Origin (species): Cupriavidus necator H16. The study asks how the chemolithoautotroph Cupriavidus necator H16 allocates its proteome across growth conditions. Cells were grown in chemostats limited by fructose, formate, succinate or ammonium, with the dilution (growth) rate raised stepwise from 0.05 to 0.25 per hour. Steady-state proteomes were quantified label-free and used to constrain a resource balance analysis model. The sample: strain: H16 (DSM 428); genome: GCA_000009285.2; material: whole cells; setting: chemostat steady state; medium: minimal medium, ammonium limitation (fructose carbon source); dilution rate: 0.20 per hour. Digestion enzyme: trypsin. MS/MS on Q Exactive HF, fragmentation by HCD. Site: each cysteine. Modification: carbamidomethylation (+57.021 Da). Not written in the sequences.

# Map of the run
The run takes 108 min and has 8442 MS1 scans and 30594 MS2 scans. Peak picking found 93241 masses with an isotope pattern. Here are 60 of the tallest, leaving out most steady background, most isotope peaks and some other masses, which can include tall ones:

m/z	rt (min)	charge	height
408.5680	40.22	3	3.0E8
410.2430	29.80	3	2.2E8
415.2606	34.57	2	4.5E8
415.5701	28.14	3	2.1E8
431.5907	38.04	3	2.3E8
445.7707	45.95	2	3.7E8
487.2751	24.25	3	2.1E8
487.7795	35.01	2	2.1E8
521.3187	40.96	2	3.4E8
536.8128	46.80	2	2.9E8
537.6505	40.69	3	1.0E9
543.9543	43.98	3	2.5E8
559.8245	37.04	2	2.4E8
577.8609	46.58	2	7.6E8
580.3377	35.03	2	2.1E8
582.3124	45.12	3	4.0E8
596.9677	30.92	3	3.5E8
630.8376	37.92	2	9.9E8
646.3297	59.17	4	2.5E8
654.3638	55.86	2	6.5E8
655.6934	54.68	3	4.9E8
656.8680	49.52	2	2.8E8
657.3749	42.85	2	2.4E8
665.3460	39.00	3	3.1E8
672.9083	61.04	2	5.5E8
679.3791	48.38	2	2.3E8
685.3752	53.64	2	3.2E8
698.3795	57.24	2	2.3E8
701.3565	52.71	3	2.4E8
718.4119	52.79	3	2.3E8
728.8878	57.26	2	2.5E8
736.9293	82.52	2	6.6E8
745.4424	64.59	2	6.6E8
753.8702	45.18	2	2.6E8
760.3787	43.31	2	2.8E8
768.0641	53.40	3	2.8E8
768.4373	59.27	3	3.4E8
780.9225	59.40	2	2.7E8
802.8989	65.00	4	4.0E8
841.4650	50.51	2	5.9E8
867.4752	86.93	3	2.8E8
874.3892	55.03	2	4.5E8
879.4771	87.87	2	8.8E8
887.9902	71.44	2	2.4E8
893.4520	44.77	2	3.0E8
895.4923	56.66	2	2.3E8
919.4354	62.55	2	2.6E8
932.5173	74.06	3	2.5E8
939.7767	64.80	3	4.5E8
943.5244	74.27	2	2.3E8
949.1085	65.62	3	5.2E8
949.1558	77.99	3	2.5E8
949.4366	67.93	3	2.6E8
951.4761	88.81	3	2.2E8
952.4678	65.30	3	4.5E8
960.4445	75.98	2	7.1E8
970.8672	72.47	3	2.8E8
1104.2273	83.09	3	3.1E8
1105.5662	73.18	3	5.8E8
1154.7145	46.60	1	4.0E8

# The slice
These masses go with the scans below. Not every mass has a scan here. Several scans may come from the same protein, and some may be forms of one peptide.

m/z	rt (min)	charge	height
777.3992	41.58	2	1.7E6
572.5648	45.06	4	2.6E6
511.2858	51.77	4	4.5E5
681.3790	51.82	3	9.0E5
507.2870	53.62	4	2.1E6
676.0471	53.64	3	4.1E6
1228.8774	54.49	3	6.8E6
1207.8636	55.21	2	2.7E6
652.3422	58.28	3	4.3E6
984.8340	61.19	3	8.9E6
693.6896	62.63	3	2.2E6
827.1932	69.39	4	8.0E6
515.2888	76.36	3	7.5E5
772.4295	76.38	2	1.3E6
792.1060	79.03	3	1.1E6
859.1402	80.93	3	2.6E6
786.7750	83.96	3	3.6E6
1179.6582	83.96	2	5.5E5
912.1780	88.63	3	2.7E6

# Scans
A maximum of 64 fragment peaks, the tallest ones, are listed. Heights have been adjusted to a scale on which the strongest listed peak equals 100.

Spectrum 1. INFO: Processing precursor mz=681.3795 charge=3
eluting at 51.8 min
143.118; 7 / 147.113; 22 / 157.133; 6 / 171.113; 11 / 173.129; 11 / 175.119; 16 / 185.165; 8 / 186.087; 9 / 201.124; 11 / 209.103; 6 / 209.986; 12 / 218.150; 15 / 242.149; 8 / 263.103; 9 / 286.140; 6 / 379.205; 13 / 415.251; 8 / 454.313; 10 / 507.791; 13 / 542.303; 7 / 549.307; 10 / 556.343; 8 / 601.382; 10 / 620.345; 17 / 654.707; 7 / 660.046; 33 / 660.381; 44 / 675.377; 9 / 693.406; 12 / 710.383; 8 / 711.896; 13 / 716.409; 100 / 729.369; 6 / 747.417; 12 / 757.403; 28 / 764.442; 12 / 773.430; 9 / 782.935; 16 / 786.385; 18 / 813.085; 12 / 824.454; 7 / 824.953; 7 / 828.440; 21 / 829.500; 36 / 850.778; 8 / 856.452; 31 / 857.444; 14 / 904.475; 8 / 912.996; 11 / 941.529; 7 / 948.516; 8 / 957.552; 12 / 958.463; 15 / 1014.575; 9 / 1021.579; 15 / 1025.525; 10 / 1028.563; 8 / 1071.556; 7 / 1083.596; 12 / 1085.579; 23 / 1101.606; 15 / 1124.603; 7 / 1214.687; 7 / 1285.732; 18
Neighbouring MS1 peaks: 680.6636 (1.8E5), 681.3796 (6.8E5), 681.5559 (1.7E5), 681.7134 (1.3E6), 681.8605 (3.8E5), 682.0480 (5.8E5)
What it could be:
* RLALFDIQGSLAHAAM[Oxidation]LAK (confidence 99%)
Protein: Argininosuccinate lyase (argH, Q0K7M0)
Ion assignments: 147.113 y1; 218.150 y2; 549.307 y5; 620.345 y6; 757.403 y7; 379.205 y7^2; 828.440 y8; 941.529 y9; 1028.563 y10; 1085.579 y11; 454.313 b4; 601.382 b5; 716.409 b6; 829.500 b7; 415.251 b7^2; 957.552 b8; 1014.575 b9; 507.791 b9^2; 1101.606 b10; 1214.687 b11; 1285.732 b12; 711.896 b13^2; 747.417 b14^2; 782.935 b15^2; 856.452 b16^2; 912.996 b17^2; 948.516 b18^2; 201.124 y2-NH3; 556.343 y6-CH4SO; 693.406 y7-CH4SO; 764.442 y8-CH4SO; 1021.579 y11-CH4SO; 1083.596 b10-H2O; 542.303 b10-H2O^2; 904.475 b17-NH3^2; 660.046 precursor-CH4SO^3; 675.377 precursor-H2O^3; 186.087 internal QG; 209.103 internal AH; 242.149 internal IQ; 263.103 internal FD; 660.381 precursor-CH4SO^3 13C
Apparently also in the isolation window: AGVKPEQVSEVIMGQVLTAGSGQNPAR/4 at m/z 681.61, with 175.119 y1; 710.383 b7; 729.369 y7; 786.385 y8; 1025.525 b10; 1071.556 y11; 1124.603 b11

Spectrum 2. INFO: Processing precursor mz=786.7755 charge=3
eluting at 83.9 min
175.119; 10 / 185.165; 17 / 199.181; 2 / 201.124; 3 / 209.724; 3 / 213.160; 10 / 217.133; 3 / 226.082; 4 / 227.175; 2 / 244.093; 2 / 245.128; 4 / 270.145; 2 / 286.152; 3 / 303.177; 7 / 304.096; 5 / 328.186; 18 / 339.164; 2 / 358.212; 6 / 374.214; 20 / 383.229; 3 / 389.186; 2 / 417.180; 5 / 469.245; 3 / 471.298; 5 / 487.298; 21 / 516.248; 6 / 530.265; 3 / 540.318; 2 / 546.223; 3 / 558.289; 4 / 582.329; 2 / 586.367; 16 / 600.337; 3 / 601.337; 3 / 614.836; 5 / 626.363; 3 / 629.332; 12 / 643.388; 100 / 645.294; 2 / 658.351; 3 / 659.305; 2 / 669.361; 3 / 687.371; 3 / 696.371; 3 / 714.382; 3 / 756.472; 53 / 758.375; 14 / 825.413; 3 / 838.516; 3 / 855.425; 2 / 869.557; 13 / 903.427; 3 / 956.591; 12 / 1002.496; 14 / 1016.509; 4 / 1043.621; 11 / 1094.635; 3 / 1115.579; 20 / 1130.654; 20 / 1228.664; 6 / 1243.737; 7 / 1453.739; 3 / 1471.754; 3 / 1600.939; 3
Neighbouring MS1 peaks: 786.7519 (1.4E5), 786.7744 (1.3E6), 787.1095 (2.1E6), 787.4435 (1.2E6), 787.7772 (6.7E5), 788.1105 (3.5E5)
What it could be:
* LVDMGIEPFLLSSSLLGVLAQR (confidence 99%)
Protein: Type II secretion system protein E (gspE, Q0K5W8)
Ion assignments: 175.119 y1; 303.177 y2; 374.214 y3; 487.298 y4; 586.367 y5; 643.388 y6; 756.472 y7; 869.557 y8; 956.591 y9; 1043.621 y10; 1130.654 y11; 1243.737 y12; 1600.939 y15; 213.160 b2; 328.186 b3; 516.248 b5; 629.332 b6; 758.375 b7; 855.425 b8; 1002.496 b9; 1115.579 b10; 1228.664 b11; 286.152 y2-NH3; 626.363 y6-NH3; 1471.754 b14-H2O; 185.165 a2; 601.337 a6; 199.181 internal LL-CO; 201.124 internal LS; 217.133 internal PF-CO; 227.175 internal LL; 245.128 internal PF; 304.096 internal DMG; 358.212 internal PFL; 417.180 internal DMGI; 471.298 internal PFLL

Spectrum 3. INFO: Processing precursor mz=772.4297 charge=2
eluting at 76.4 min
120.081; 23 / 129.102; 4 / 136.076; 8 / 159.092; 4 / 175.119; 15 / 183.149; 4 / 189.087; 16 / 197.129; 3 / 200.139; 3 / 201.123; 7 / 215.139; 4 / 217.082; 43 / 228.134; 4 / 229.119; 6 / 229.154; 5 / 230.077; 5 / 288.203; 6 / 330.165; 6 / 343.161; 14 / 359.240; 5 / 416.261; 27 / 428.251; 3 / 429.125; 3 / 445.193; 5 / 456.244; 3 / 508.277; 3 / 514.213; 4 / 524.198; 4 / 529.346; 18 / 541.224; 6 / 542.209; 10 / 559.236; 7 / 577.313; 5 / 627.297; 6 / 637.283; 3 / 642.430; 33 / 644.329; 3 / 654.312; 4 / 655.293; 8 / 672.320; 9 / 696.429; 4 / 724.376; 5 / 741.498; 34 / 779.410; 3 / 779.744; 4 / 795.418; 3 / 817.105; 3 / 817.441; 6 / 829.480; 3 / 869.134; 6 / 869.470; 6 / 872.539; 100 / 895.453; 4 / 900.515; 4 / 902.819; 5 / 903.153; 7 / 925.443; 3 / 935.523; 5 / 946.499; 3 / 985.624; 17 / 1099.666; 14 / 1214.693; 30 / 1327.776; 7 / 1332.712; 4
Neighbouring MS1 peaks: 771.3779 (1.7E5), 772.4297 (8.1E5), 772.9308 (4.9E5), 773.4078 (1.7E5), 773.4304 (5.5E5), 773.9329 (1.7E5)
What it could be:
* SEIDNIMVLLGALR (confidence 99%)
Protein: Argininosuccinate lyase (argH, Q0K7M0)
Ion assignments: 175.119 y1; 288.203 y2; 359.240 y3; 416.261 y4; 529.346 y5; 642.430 y6; 741.498 y7; 872.539 y8; 985.624 y9; 1099.666 y10; 1214.693 y11; 1327.776 y12; 217.082 b2; 330.165 b3; 445.193 b4; 559.236 b5; 672.320 b6; 541.224 b5-H2O; 542.209 b5-NH3; 654.312 b6-H2O; 655.293 b6-NH3; 189.087 a2; 644.329 a6; 200.139 internal NI-CO; 201.123 internal ID-CO; 228.134 internal NI; 229.119 internal ID; 230.077 internal DN; 343.161 internal IDN; 456.244 internal IDNI

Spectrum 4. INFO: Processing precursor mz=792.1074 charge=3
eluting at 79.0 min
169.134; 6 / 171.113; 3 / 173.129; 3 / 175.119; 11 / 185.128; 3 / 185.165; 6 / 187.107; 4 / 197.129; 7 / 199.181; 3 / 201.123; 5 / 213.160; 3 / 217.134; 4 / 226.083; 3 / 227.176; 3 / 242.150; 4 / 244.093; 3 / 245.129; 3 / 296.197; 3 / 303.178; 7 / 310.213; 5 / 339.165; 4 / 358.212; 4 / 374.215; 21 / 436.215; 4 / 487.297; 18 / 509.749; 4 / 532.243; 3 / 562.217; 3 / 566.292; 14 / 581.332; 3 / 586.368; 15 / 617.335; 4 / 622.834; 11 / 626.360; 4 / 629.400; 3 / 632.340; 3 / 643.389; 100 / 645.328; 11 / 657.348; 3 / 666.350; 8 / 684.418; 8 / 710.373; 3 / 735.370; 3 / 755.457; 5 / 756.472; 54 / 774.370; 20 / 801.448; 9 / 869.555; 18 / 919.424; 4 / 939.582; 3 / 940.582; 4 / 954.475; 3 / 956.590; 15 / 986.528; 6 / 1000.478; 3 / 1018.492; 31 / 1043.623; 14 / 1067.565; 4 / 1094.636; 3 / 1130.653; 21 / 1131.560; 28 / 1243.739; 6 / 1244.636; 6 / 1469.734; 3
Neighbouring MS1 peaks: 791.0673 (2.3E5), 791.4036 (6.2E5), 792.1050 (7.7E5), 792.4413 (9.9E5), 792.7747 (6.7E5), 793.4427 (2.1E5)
Against scan 2, the neutral mass is about 16.00 Da heavier. Recurring here: that scan's y5, y6, y7, y8, y9, y10, y11 and y12. Shifted by that mass: that scan's b5 to 532.243, b6 to 645.328, b7 to 774.370, b9 to 1018.492.
What it could be:
* LVDM[Oxidation]GIEPFLLSSSLLGVLAQR (confidence 99%)
Protein: Type II secretion system protein E (gspE, Q0K5W8)
Ion assignments: 175.119 y1; 303.178 y2; 374.215 y3; 487.297 y4; 586.368 y5; 643.389 y6; 756.472 y7; 869.555 y8; 956.590 y9; 1043.623 y10; 1130.653 y11; 1243.739 y12; 213.160 b2; 532.243 b5; 645.328 b6; 774.370 b7; 1018.492 b9; 626.360 y6-NH3; 581.332 b6-CH4SO; 710.373 b7-CH4SO; 1000.478 b9-H2O; 185.165 a2; 617.335 a6; 171.113 internal GI; 173.129 internal LS-CO; 185.128 internal LA; 199.181 internal LL-CO; 201.123 internal LS; 217.134 internal PF-CO; 227.176 internal LL; 245.129 internal PF; 358.212 internal PFL

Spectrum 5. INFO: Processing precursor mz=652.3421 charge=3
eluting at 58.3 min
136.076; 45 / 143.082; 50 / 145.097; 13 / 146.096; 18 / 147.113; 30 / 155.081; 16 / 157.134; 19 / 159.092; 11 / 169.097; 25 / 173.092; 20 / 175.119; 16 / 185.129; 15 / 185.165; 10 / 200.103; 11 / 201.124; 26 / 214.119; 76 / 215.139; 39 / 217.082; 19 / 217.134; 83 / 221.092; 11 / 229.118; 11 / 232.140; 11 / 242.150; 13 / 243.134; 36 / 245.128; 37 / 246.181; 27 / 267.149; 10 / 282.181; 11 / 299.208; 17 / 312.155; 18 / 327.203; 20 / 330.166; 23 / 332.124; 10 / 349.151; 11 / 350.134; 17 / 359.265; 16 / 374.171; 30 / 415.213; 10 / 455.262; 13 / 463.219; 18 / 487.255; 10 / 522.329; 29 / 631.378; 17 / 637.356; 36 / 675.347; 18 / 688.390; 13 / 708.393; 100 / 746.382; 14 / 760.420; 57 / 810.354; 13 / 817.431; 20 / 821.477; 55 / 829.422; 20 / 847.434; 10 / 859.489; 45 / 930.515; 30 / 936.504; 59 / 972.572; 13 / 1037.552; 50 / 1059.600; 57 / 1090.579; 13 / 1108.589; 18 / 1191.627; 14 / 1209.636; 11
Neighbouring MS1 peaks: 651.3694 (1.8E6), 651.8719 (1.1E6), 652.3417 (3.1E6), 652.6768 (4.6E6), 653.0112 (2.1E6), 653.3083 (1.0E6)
What it could be:
* AAALQGYATATDLADYLVK (confidence 99%)
Protein: Argininosuccinate lyase (argH, Q0K7M0)
Ion assignments: 147.113 y1; 246.181 y2; 359.265 y3; 522.329 y4; 637.356 y5; 708.393 y6; 821.477 y7; 936.504 y8; 1037.552 y9; 1108.589 y10; 1209.636 y11; 143.082 b2; 214.119 b3; 327.203 b4; 455.262 b5; 675.347 b7; 746.382 b8; 847.434 b9; 1090.579 y10-H2O; 1191.627 y11-H2O; 829.422 b9-H2O; 299.208 a4; 145.097 internal AT-CO; 155.081 internal AT-H2O; 157.134 internal AL-CO; 173.092 internal AT; 185.129 internal AL; 201.124 internal DL-CO; 217.082 internal TD; 221.092 internal GY; 229.118 internal DL; 242.150 internal LQ; 349.151 internal QGY; 350.134 internal ADY; 463.219 internal LADY; 136.076 imm Y
Apparently also in the isolation window: LESLVEELITR/2 at m/z 651.37, with 175.119 y1; 243.134 b2; 330.166 b3; 631.378 y5; 760.420 y6; 859.489 y7; 972.572 y8; 1059.600 y9

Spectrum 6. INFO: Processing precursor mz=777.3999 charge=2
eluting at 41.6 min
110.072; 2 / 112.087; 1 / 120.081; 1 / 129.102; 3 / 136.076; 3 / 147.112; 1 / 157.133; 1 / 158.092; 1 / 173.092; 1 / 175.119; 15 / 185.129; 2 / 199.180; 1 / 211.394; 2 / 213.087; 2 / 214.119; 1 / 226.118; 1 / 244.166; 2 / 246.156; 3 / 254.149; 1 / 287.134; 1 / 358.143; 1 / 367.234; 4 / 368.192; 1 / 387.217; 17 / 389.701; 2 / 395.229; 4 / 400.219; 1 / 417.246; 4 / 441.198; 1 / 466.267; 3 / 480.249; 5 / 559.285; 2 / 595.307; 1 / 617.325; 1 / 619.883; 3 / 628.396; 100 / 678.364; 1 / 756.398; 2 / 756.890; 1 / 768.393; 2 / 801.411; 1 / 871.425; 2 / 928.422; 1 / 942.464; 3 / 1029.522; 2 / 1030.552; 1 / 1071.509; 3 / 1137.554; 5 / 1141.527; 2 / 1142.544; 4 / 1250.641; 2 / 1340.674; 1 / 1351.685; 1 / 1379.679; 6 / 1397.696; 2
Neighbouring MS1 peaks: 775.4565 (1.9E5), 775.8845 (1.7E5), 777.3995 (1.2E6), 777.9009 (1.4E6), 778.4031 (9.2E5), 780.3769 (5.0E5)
What it could be:
* [Gln->pyro-Glu]-QGIIAEADRAEIER (confidence 99%)
Protein: Argininosuccinate lyase (argH, Q0K7M0)
Ion assignments: 175.119 y1; 417.246 y3; 617.325 y5; 480.249 y8^2; 395.229 b4; 466.267 b5; 595.307 b6; 1137.554 b11; 1250.641 b12; 1379.679 b13; 158.092 y1-NH3; 287.134 y2-NH3; 400.219 y3-NH3; 756.398 y6-NH3; 871.425 y7-NH3; 942.464 y8-NH3; 1071.509 y9-NH3; 1142.544 y10-NH3; 254.149 a3; 367.234 a4; 1351.685 a13; 768.393 precursor-H2O^2; 112.087 imm R-NH3

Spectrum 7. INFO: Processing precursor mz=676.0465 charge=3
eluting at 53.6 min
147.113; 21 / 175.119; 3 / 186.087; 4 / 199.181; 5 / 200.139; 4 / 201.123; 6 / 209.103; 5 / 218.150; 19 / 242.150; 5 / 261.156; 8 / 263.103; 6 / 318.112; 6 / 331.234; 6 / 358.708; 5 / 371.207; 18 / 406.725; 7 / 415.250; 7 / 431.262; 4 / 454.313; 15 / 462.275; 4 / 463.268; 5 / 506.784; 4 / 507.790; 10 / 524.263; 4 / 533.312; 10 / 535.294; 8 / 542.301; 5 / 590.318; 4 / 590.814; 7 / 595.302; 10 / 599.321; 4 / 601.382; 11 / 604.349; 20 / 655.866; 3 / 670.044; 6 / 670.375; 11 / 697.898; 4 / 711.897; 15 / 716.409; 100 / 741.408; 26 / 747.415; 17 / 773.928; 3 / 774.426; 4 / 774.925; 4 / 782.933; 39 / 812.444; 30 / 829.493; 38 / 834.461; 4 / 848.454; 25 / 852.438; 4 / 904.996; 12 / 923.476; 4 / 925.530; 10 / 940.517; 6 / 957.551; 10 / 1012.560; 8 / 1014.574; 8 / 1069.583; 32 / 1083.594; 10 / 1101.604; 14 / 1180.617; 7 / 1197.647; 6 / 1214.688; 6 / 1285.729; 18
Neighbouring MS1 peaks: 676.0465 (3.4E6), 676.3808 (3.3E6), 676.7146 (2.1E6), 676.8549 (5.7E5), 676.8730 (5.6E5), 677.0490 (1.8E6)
Against scan 1, the neutral mass is about 16.00 Da lighter. Recurring here: scan 1's b10, b11, b12, b13^2, b14^2, b15^2, y1 and y2. Moved by the same mass, divided by the ion's charge: that scan's b16^2 to 848.454, b17^2 to 904.996, b18^2 to 940.517, y5 to 533.312, y6 to 604.349.
What it could be:
* RLALFDIQGSLAHAAMLAK (confidence 99%)
Protein: Argininosuccinate lyase (argH, Q0K7M0)
Ion assignments: 147.113 y1; 218.150 y2; 331.234 y3; 462.275 y4; 533.312 y5; 604.349 y6; 741.408 y7; 371.207 y7^2; 812.444 y8; 406.725 y8^2; 925.530 y9; 463.268 y9^2; 1012.560 y10; 506.784 y10^2; 1069.583 y11; 535.294 y11^2; 1197.647 y12; 599.321 y12^2; 655.866 y13^2; 454.313 b4; 601.382 b5; 716.409 b6; 358.708 b6^2; 829.493 b7; 415.250 b7^2; 957.551 b8; 1014.574 b9; 507.790 b9^2; 1101.604 b10; 1214.688 b11; 1285.729 b12; 711.897 b13^2; 747.415 b14^2; 782.933 b15^2; 848.454 b16^2; 904.996 b17^2; 940.517 b18^2; 200.139 y2-H2O; 201.123 y2-NH3; 1180.617 y12-NH3; 590.318 y12-H2O^2; 590.814 y12-NH3^2; 1083.594 b10-H2O; 542.301 b10-H2O^2; 773.928 b15-H2O^2; 774.426 b15-NH3^2; 670.044 precursor-H2O^3; 670.375 precursor-NH3^3; 186.087 internal QG; 209.103 internal AH; 242.150 internal IQ; 263.103 internal FD; 774.925 b15-NH3^2 13C

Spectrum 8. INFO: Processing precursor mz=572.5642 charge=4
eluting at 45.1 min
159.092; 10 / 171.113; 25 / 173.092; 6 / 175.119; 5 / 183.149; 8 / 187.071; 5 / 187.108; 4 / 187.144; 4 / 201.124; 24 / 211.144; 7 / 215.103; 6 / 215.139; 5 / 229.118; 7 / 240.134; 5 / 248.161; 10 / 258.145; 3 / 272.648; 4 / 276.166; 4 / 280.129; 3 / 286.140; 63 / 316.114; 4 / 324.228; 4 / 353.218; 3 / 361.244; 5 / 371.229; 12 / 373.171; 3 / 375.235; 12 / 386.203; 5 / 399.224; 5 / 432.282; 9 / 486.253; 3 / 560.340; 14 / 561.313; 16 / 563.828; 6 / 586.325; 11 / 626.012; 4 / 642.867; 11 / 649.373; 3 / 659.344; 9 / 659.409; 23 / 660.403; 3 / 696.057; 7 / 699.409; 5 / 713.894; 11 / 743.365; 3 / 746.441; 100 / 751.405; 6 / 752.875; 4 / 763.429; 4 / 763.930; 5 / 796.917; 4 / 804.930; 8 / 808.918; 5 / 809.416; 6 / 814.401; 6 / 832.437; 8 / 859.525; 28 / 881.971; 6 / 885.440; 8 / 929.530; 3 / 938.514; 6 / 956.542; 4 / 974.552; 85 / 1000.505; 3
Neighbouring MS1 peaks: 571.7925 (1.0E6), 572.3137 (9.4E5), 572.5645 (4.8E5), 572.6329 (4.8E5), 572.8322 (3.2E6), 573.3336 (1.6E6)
What it could be:
* EAPLLVAHQRPDGLEVWVTR at M+1 (confidence 90%)
Protein: Type II secretion system protein E (gspE, Q0K5W8)
Ion assignments: 175.119 y1; 276.166 y2; 375.235 y3; 561.313 y4; 796.917 y13^2; 832.437 y14^2; 881.971 y15^2; 938.514 y16^2; 626.012 y16^3; 696.057 y18^3; 272.648 y4-NH3^2; 280.129 b3-H2O; 804.930 b15-H2O^2; 173.092 a2; 159.092 imm W

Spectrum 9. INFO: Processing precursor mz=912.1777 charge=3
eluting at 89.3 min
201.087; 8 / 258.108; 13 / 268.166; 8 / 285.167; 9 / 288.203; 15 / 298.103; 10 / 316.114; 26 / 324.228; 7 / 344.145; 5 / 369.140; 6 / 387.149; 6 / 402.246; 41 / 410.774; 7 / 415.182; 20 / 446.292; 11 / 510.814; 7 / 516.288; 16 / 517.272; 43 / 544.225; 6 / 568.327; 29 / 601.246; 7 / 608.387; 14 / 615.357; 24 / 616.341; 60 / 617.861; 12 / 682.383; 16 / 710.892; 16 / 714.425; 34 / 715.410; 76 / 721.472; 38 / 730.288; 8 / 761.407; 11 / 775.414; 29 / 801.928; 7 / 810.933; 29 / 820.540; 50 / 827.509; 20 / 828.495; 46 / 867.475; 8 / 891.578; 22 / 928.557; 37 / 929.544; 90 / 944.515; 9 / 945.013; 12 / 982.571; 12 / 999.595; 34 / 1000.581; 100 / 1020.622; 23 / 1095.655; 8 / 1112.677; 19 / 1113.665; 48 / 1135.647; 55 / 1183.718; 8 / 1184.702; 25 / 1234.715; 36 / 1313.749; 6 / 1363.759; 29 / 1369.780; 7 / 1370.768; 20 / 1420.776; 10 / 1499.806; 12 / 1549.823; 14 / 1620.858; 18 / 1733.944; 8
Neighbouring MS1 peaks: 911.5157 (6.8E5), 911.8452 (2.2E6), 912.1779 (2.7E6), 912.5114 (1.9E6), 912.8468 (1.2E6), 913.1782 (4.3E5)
What it could be: no peptide assigned

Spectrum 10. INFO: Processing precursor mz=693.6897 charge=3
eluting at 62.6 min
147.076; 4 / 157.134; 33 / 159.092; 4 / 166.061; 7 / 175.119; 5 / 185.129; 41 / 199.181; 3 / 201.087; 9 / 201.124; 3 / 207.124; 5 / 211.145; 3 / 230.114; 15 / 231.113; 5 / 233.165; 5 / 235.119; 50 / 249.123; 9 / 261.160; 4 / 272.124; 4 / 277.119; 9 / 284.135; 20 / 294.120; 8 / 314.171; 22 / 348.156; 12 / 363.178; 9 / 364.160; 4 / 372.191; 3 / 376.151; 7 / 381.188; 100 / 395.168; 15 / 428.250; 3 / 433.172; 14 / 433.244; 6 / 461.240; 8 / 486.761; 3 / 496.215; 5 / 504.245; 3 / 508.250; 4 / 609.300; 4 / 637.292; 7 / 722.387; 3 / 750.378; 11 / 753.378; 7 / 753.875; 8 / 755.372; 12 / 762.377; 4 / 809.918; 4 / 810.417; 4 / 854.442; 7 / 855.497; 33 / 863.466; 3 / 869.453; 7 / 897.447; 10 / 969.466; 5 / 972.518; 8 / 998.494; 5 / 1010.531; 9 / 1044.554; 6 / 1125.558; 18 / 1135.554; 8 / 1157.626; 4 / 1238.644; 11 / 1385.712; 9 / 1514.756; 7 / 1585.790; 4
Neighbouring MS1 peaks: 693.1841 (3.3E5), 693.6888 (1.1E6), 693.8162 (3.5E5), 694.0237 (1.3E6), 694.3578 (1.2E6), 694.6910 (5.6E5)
What it could be:
* LAEFLGVDVHELFIDPHQ (confidence 98%)
Protein: XRE family transcriptional regulator (E6A55_04170, A0AAE5ZBK9)
Ion assignments: 147.076 y1; 284.135 y2; 381.188 y3; 496.215 y4; 609.300 y5; 869.453 y7; 998.494 y8; 1135.554 y9; 753.378 y13^2; 809.918 y14^2; 185.129 b2; 314.171 b3; 461.240 b4; 363.178 y3-H2O; 364.160 y3-NH3; 157.134 a2; 433.244 a4; 272.124 internal GVD; 348.156 internal AEF; 753.875 y13^2 13C; 810.417 y14^2 13C

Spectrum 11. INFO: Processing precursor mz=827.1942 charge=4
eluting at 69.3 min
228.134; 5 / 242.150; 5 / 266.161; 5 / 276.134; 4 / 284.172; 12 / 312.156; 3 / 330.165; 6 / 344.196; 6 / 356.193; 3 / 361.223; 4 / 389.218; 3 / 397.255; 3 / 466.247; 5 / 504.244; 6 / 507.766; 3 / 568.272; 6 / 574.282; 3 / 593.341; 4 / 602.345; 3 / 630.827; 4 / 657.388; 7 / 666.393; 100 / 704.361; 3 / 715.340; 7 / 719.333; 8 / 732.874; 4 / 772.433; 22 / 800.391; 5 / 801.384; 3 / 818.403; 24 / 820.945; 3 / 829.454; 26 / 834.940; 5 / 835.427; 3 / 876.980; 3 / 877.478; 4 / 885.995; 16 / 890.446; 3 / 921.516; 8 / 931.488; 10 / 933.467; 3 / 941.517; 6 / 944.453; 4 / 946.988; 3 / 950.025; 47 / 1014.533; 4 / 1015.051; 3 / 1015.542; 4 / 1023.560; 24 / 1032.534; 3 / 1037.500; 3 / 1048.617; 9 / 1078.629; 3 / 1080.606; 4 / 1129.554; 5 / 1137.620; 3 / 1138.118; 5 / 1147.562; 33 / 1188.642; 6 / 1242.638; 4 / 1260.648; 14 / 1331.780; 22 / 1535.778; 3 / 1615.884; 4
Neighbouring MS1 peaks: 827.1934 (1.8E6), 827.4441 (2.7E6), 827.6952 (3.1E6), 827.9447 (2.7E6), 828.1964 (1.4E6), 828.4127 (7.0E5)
What it could be:
* LGAFDSQVLTDLFGAINPDPRPAGLETLLHK (confidence 99%)
Protein: Type VI secretion protein (PHG365, Q7WWX7)
Ion assignments: 284.172 y2; 397.255 y3; 1078.629 y10; 1331.780 y12; 666.393 y12^2; 772.433 y14^2; 829.454 y15^2; 885.995 y16^2; 921.516 y17^2; 950.025 y18^2; 1023.560 y19^2; 1137.620 y21^2; 242.150 b3; 389.218 b4; 504.244 b5; 719.333 b7; 818.403 b8; 931.488 b9; 1032.534 b10; 1147.562 b11; 1260.648 b12; 1535.778 b15; 266.161 y2-H2O; 657.388 y12-H2O^2; 820.945 y15-NH3^2; 877.478 y16-NH3^2; 941.517 y18-NH3^2; 1015.051 y19-NH3^2; 800.391 b8-H2O; 801.384 b8-NH3; 1014.533 b10-H2O; 1129.554 b11-H2O; 1242.638 b12-H2O; 361.223 a4; 228.134 internal QV; 276.134 internal GAF; 312.156 internal LTD-H2O; 330.165 internal LTD; 356.193 internal GAIN; 1015.542 b10-H2O 13C; 1138.118 y21^2 13C

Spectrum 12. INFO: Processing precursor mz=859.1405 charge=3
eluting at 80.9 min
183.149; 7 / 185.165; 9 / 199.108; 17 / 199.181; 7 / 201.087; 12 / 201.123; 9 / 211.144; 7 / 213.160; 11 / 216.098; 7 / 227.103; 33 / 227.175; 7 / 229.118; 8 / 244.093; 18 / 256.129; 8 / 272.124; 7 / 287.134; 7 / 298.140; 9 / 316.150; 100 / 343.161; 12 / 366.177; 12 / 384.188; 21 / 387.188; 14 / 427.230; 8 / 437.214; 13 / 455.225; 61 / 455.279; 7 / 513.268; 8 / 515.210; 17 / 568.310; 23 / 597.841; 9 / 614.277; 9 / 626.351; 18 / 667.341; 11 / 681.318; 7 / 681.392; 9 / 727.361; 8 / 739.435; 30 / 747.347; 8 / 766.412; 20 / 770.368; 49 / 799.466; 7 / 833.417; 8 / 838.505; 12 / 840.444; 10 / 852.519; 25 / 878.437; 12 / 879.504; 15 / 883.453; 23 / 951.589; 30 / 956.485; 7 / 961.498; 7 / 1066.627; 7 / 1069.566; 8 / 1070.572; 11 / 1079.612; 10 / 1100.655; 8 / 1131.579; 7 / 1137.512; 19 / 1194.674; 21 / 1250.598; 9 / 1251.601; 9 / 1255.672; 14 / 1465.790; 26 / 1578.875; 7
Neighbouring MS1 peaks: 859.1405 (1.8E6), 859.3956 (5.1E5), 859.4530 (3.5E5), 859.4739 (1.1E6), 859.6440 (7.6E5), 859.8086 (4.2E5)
What it could be:
* IVGQDILLVNEVGDLILPASQAPEA at M+1 (confidence 99%)
Protein: Type VI secretion protein (PHG365, Q7WWX7)
Ion assignments: 316.150 y3; 387.188 y4; 770.368 y8; 883.453 y9; 213.160 b2; 513.268 b5; 626.351 b6; 739.435 b7; 852.519 b8; 951.589 b9; 1194.674 b11; 1465.790 b14; 1578.875 b15; 201.087 y2-H2O; 298.140 y3-H2O; 185.165 a2; 183.149 internal LP-CO; 199.108 internal PE-CO; 199.181 internal IL-CO; 201.123 internal DI-CO; 211.144 internal LP; 216.098 internal SQ; 227.103 internal PE; 227.175 internal IL; 229.118 internal DI; 244.093 internal QD; 256.129 internal PAS; 272.124 internal VGD; 287.134 internal ASQ; 343.161 internal VNE; 384.188 internal PASQ; 455.225 internal PASQA

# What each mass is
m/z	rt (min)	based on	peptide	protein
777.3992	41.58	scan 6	[Gln->pyro-Glu]-QGIIAEADRAEIER	argH
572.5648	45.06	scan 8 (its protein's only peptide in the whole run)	EAPLLVAHQRPDGLEVWVTR at M+1	gspE (rests on one peptide)
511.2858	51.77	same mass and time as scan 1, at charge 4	RLALFDIQGSLAHAAM[Oxidation]LAK	argH
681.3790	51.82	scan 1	RLALFDIQGSLAHAAM[Oxidation]LAK	argH
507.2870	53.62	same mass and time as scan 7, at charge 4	RLALFDIQGSLAHAAMLAK	argH
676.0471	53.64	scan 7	RLALFDIQGSLAHAAMLAK	argH
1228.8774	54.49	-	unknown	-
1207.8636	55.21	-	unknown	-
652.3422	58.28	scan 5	AAALQGYATATDLADYLVK	argH
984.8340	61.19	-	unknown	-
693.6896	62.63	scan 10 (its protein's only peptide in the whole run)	LAEFLGVDVHELFIDPHQ	XRE family transcriptional regulator (A0AAE5ZBK9) (rests on one peptide)
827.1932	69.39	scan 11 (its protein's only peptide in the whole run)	LGAFDSQVLTDLFGAINPDPRPAGLETLLHK	PHG365 (rests on one peptide)
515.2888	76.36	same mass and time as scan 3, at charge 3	SEIDNIMVLLGALR	argH
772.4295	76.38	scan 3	SEIDNIMVLLGALR	argH
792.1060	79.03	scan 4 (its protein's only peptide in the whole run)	LVDM[Oxidation]GIEPFLLSSSLLGVLAQR	gspE (rests on one peptide)
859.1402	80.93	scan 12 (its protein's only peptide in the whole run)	IVGQDILLVNEVGDLILPASQAPEA at M+1	PHG365 (rests on one peptide)
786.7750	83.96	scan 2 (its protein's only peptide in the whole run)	LVDMGIEPFLLSSSLLGVLAQR	gspE (rests on one peptide)
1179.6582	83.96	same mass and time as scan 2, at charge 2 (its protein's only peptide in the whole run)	LVDMGIEPFLLSSSLLGVLAQR	gspE (rests on one peptide)
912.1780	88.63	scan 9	unknown	-

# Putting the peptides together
- Scans 1, 3, 5, 6 and 7: 4 peptides of Argininosuccinate lyase (argH, Q0K7M0). These scans cover residues 37-69, 131-144 and 366-384 of its 472 residues.
- Scans 2, 4 and 8: 2 peptides of Type II secretion system protein E (gspE, Q0K5W8). These scans cover residues 38-57 and 382-403 of its 517 residues.
- Scans 11 and 12: 2 peptides of Type VI secretion protein (PHG365, Q7WWX7). These scans cover residues 179-209 and 394-418 of its 418 residues.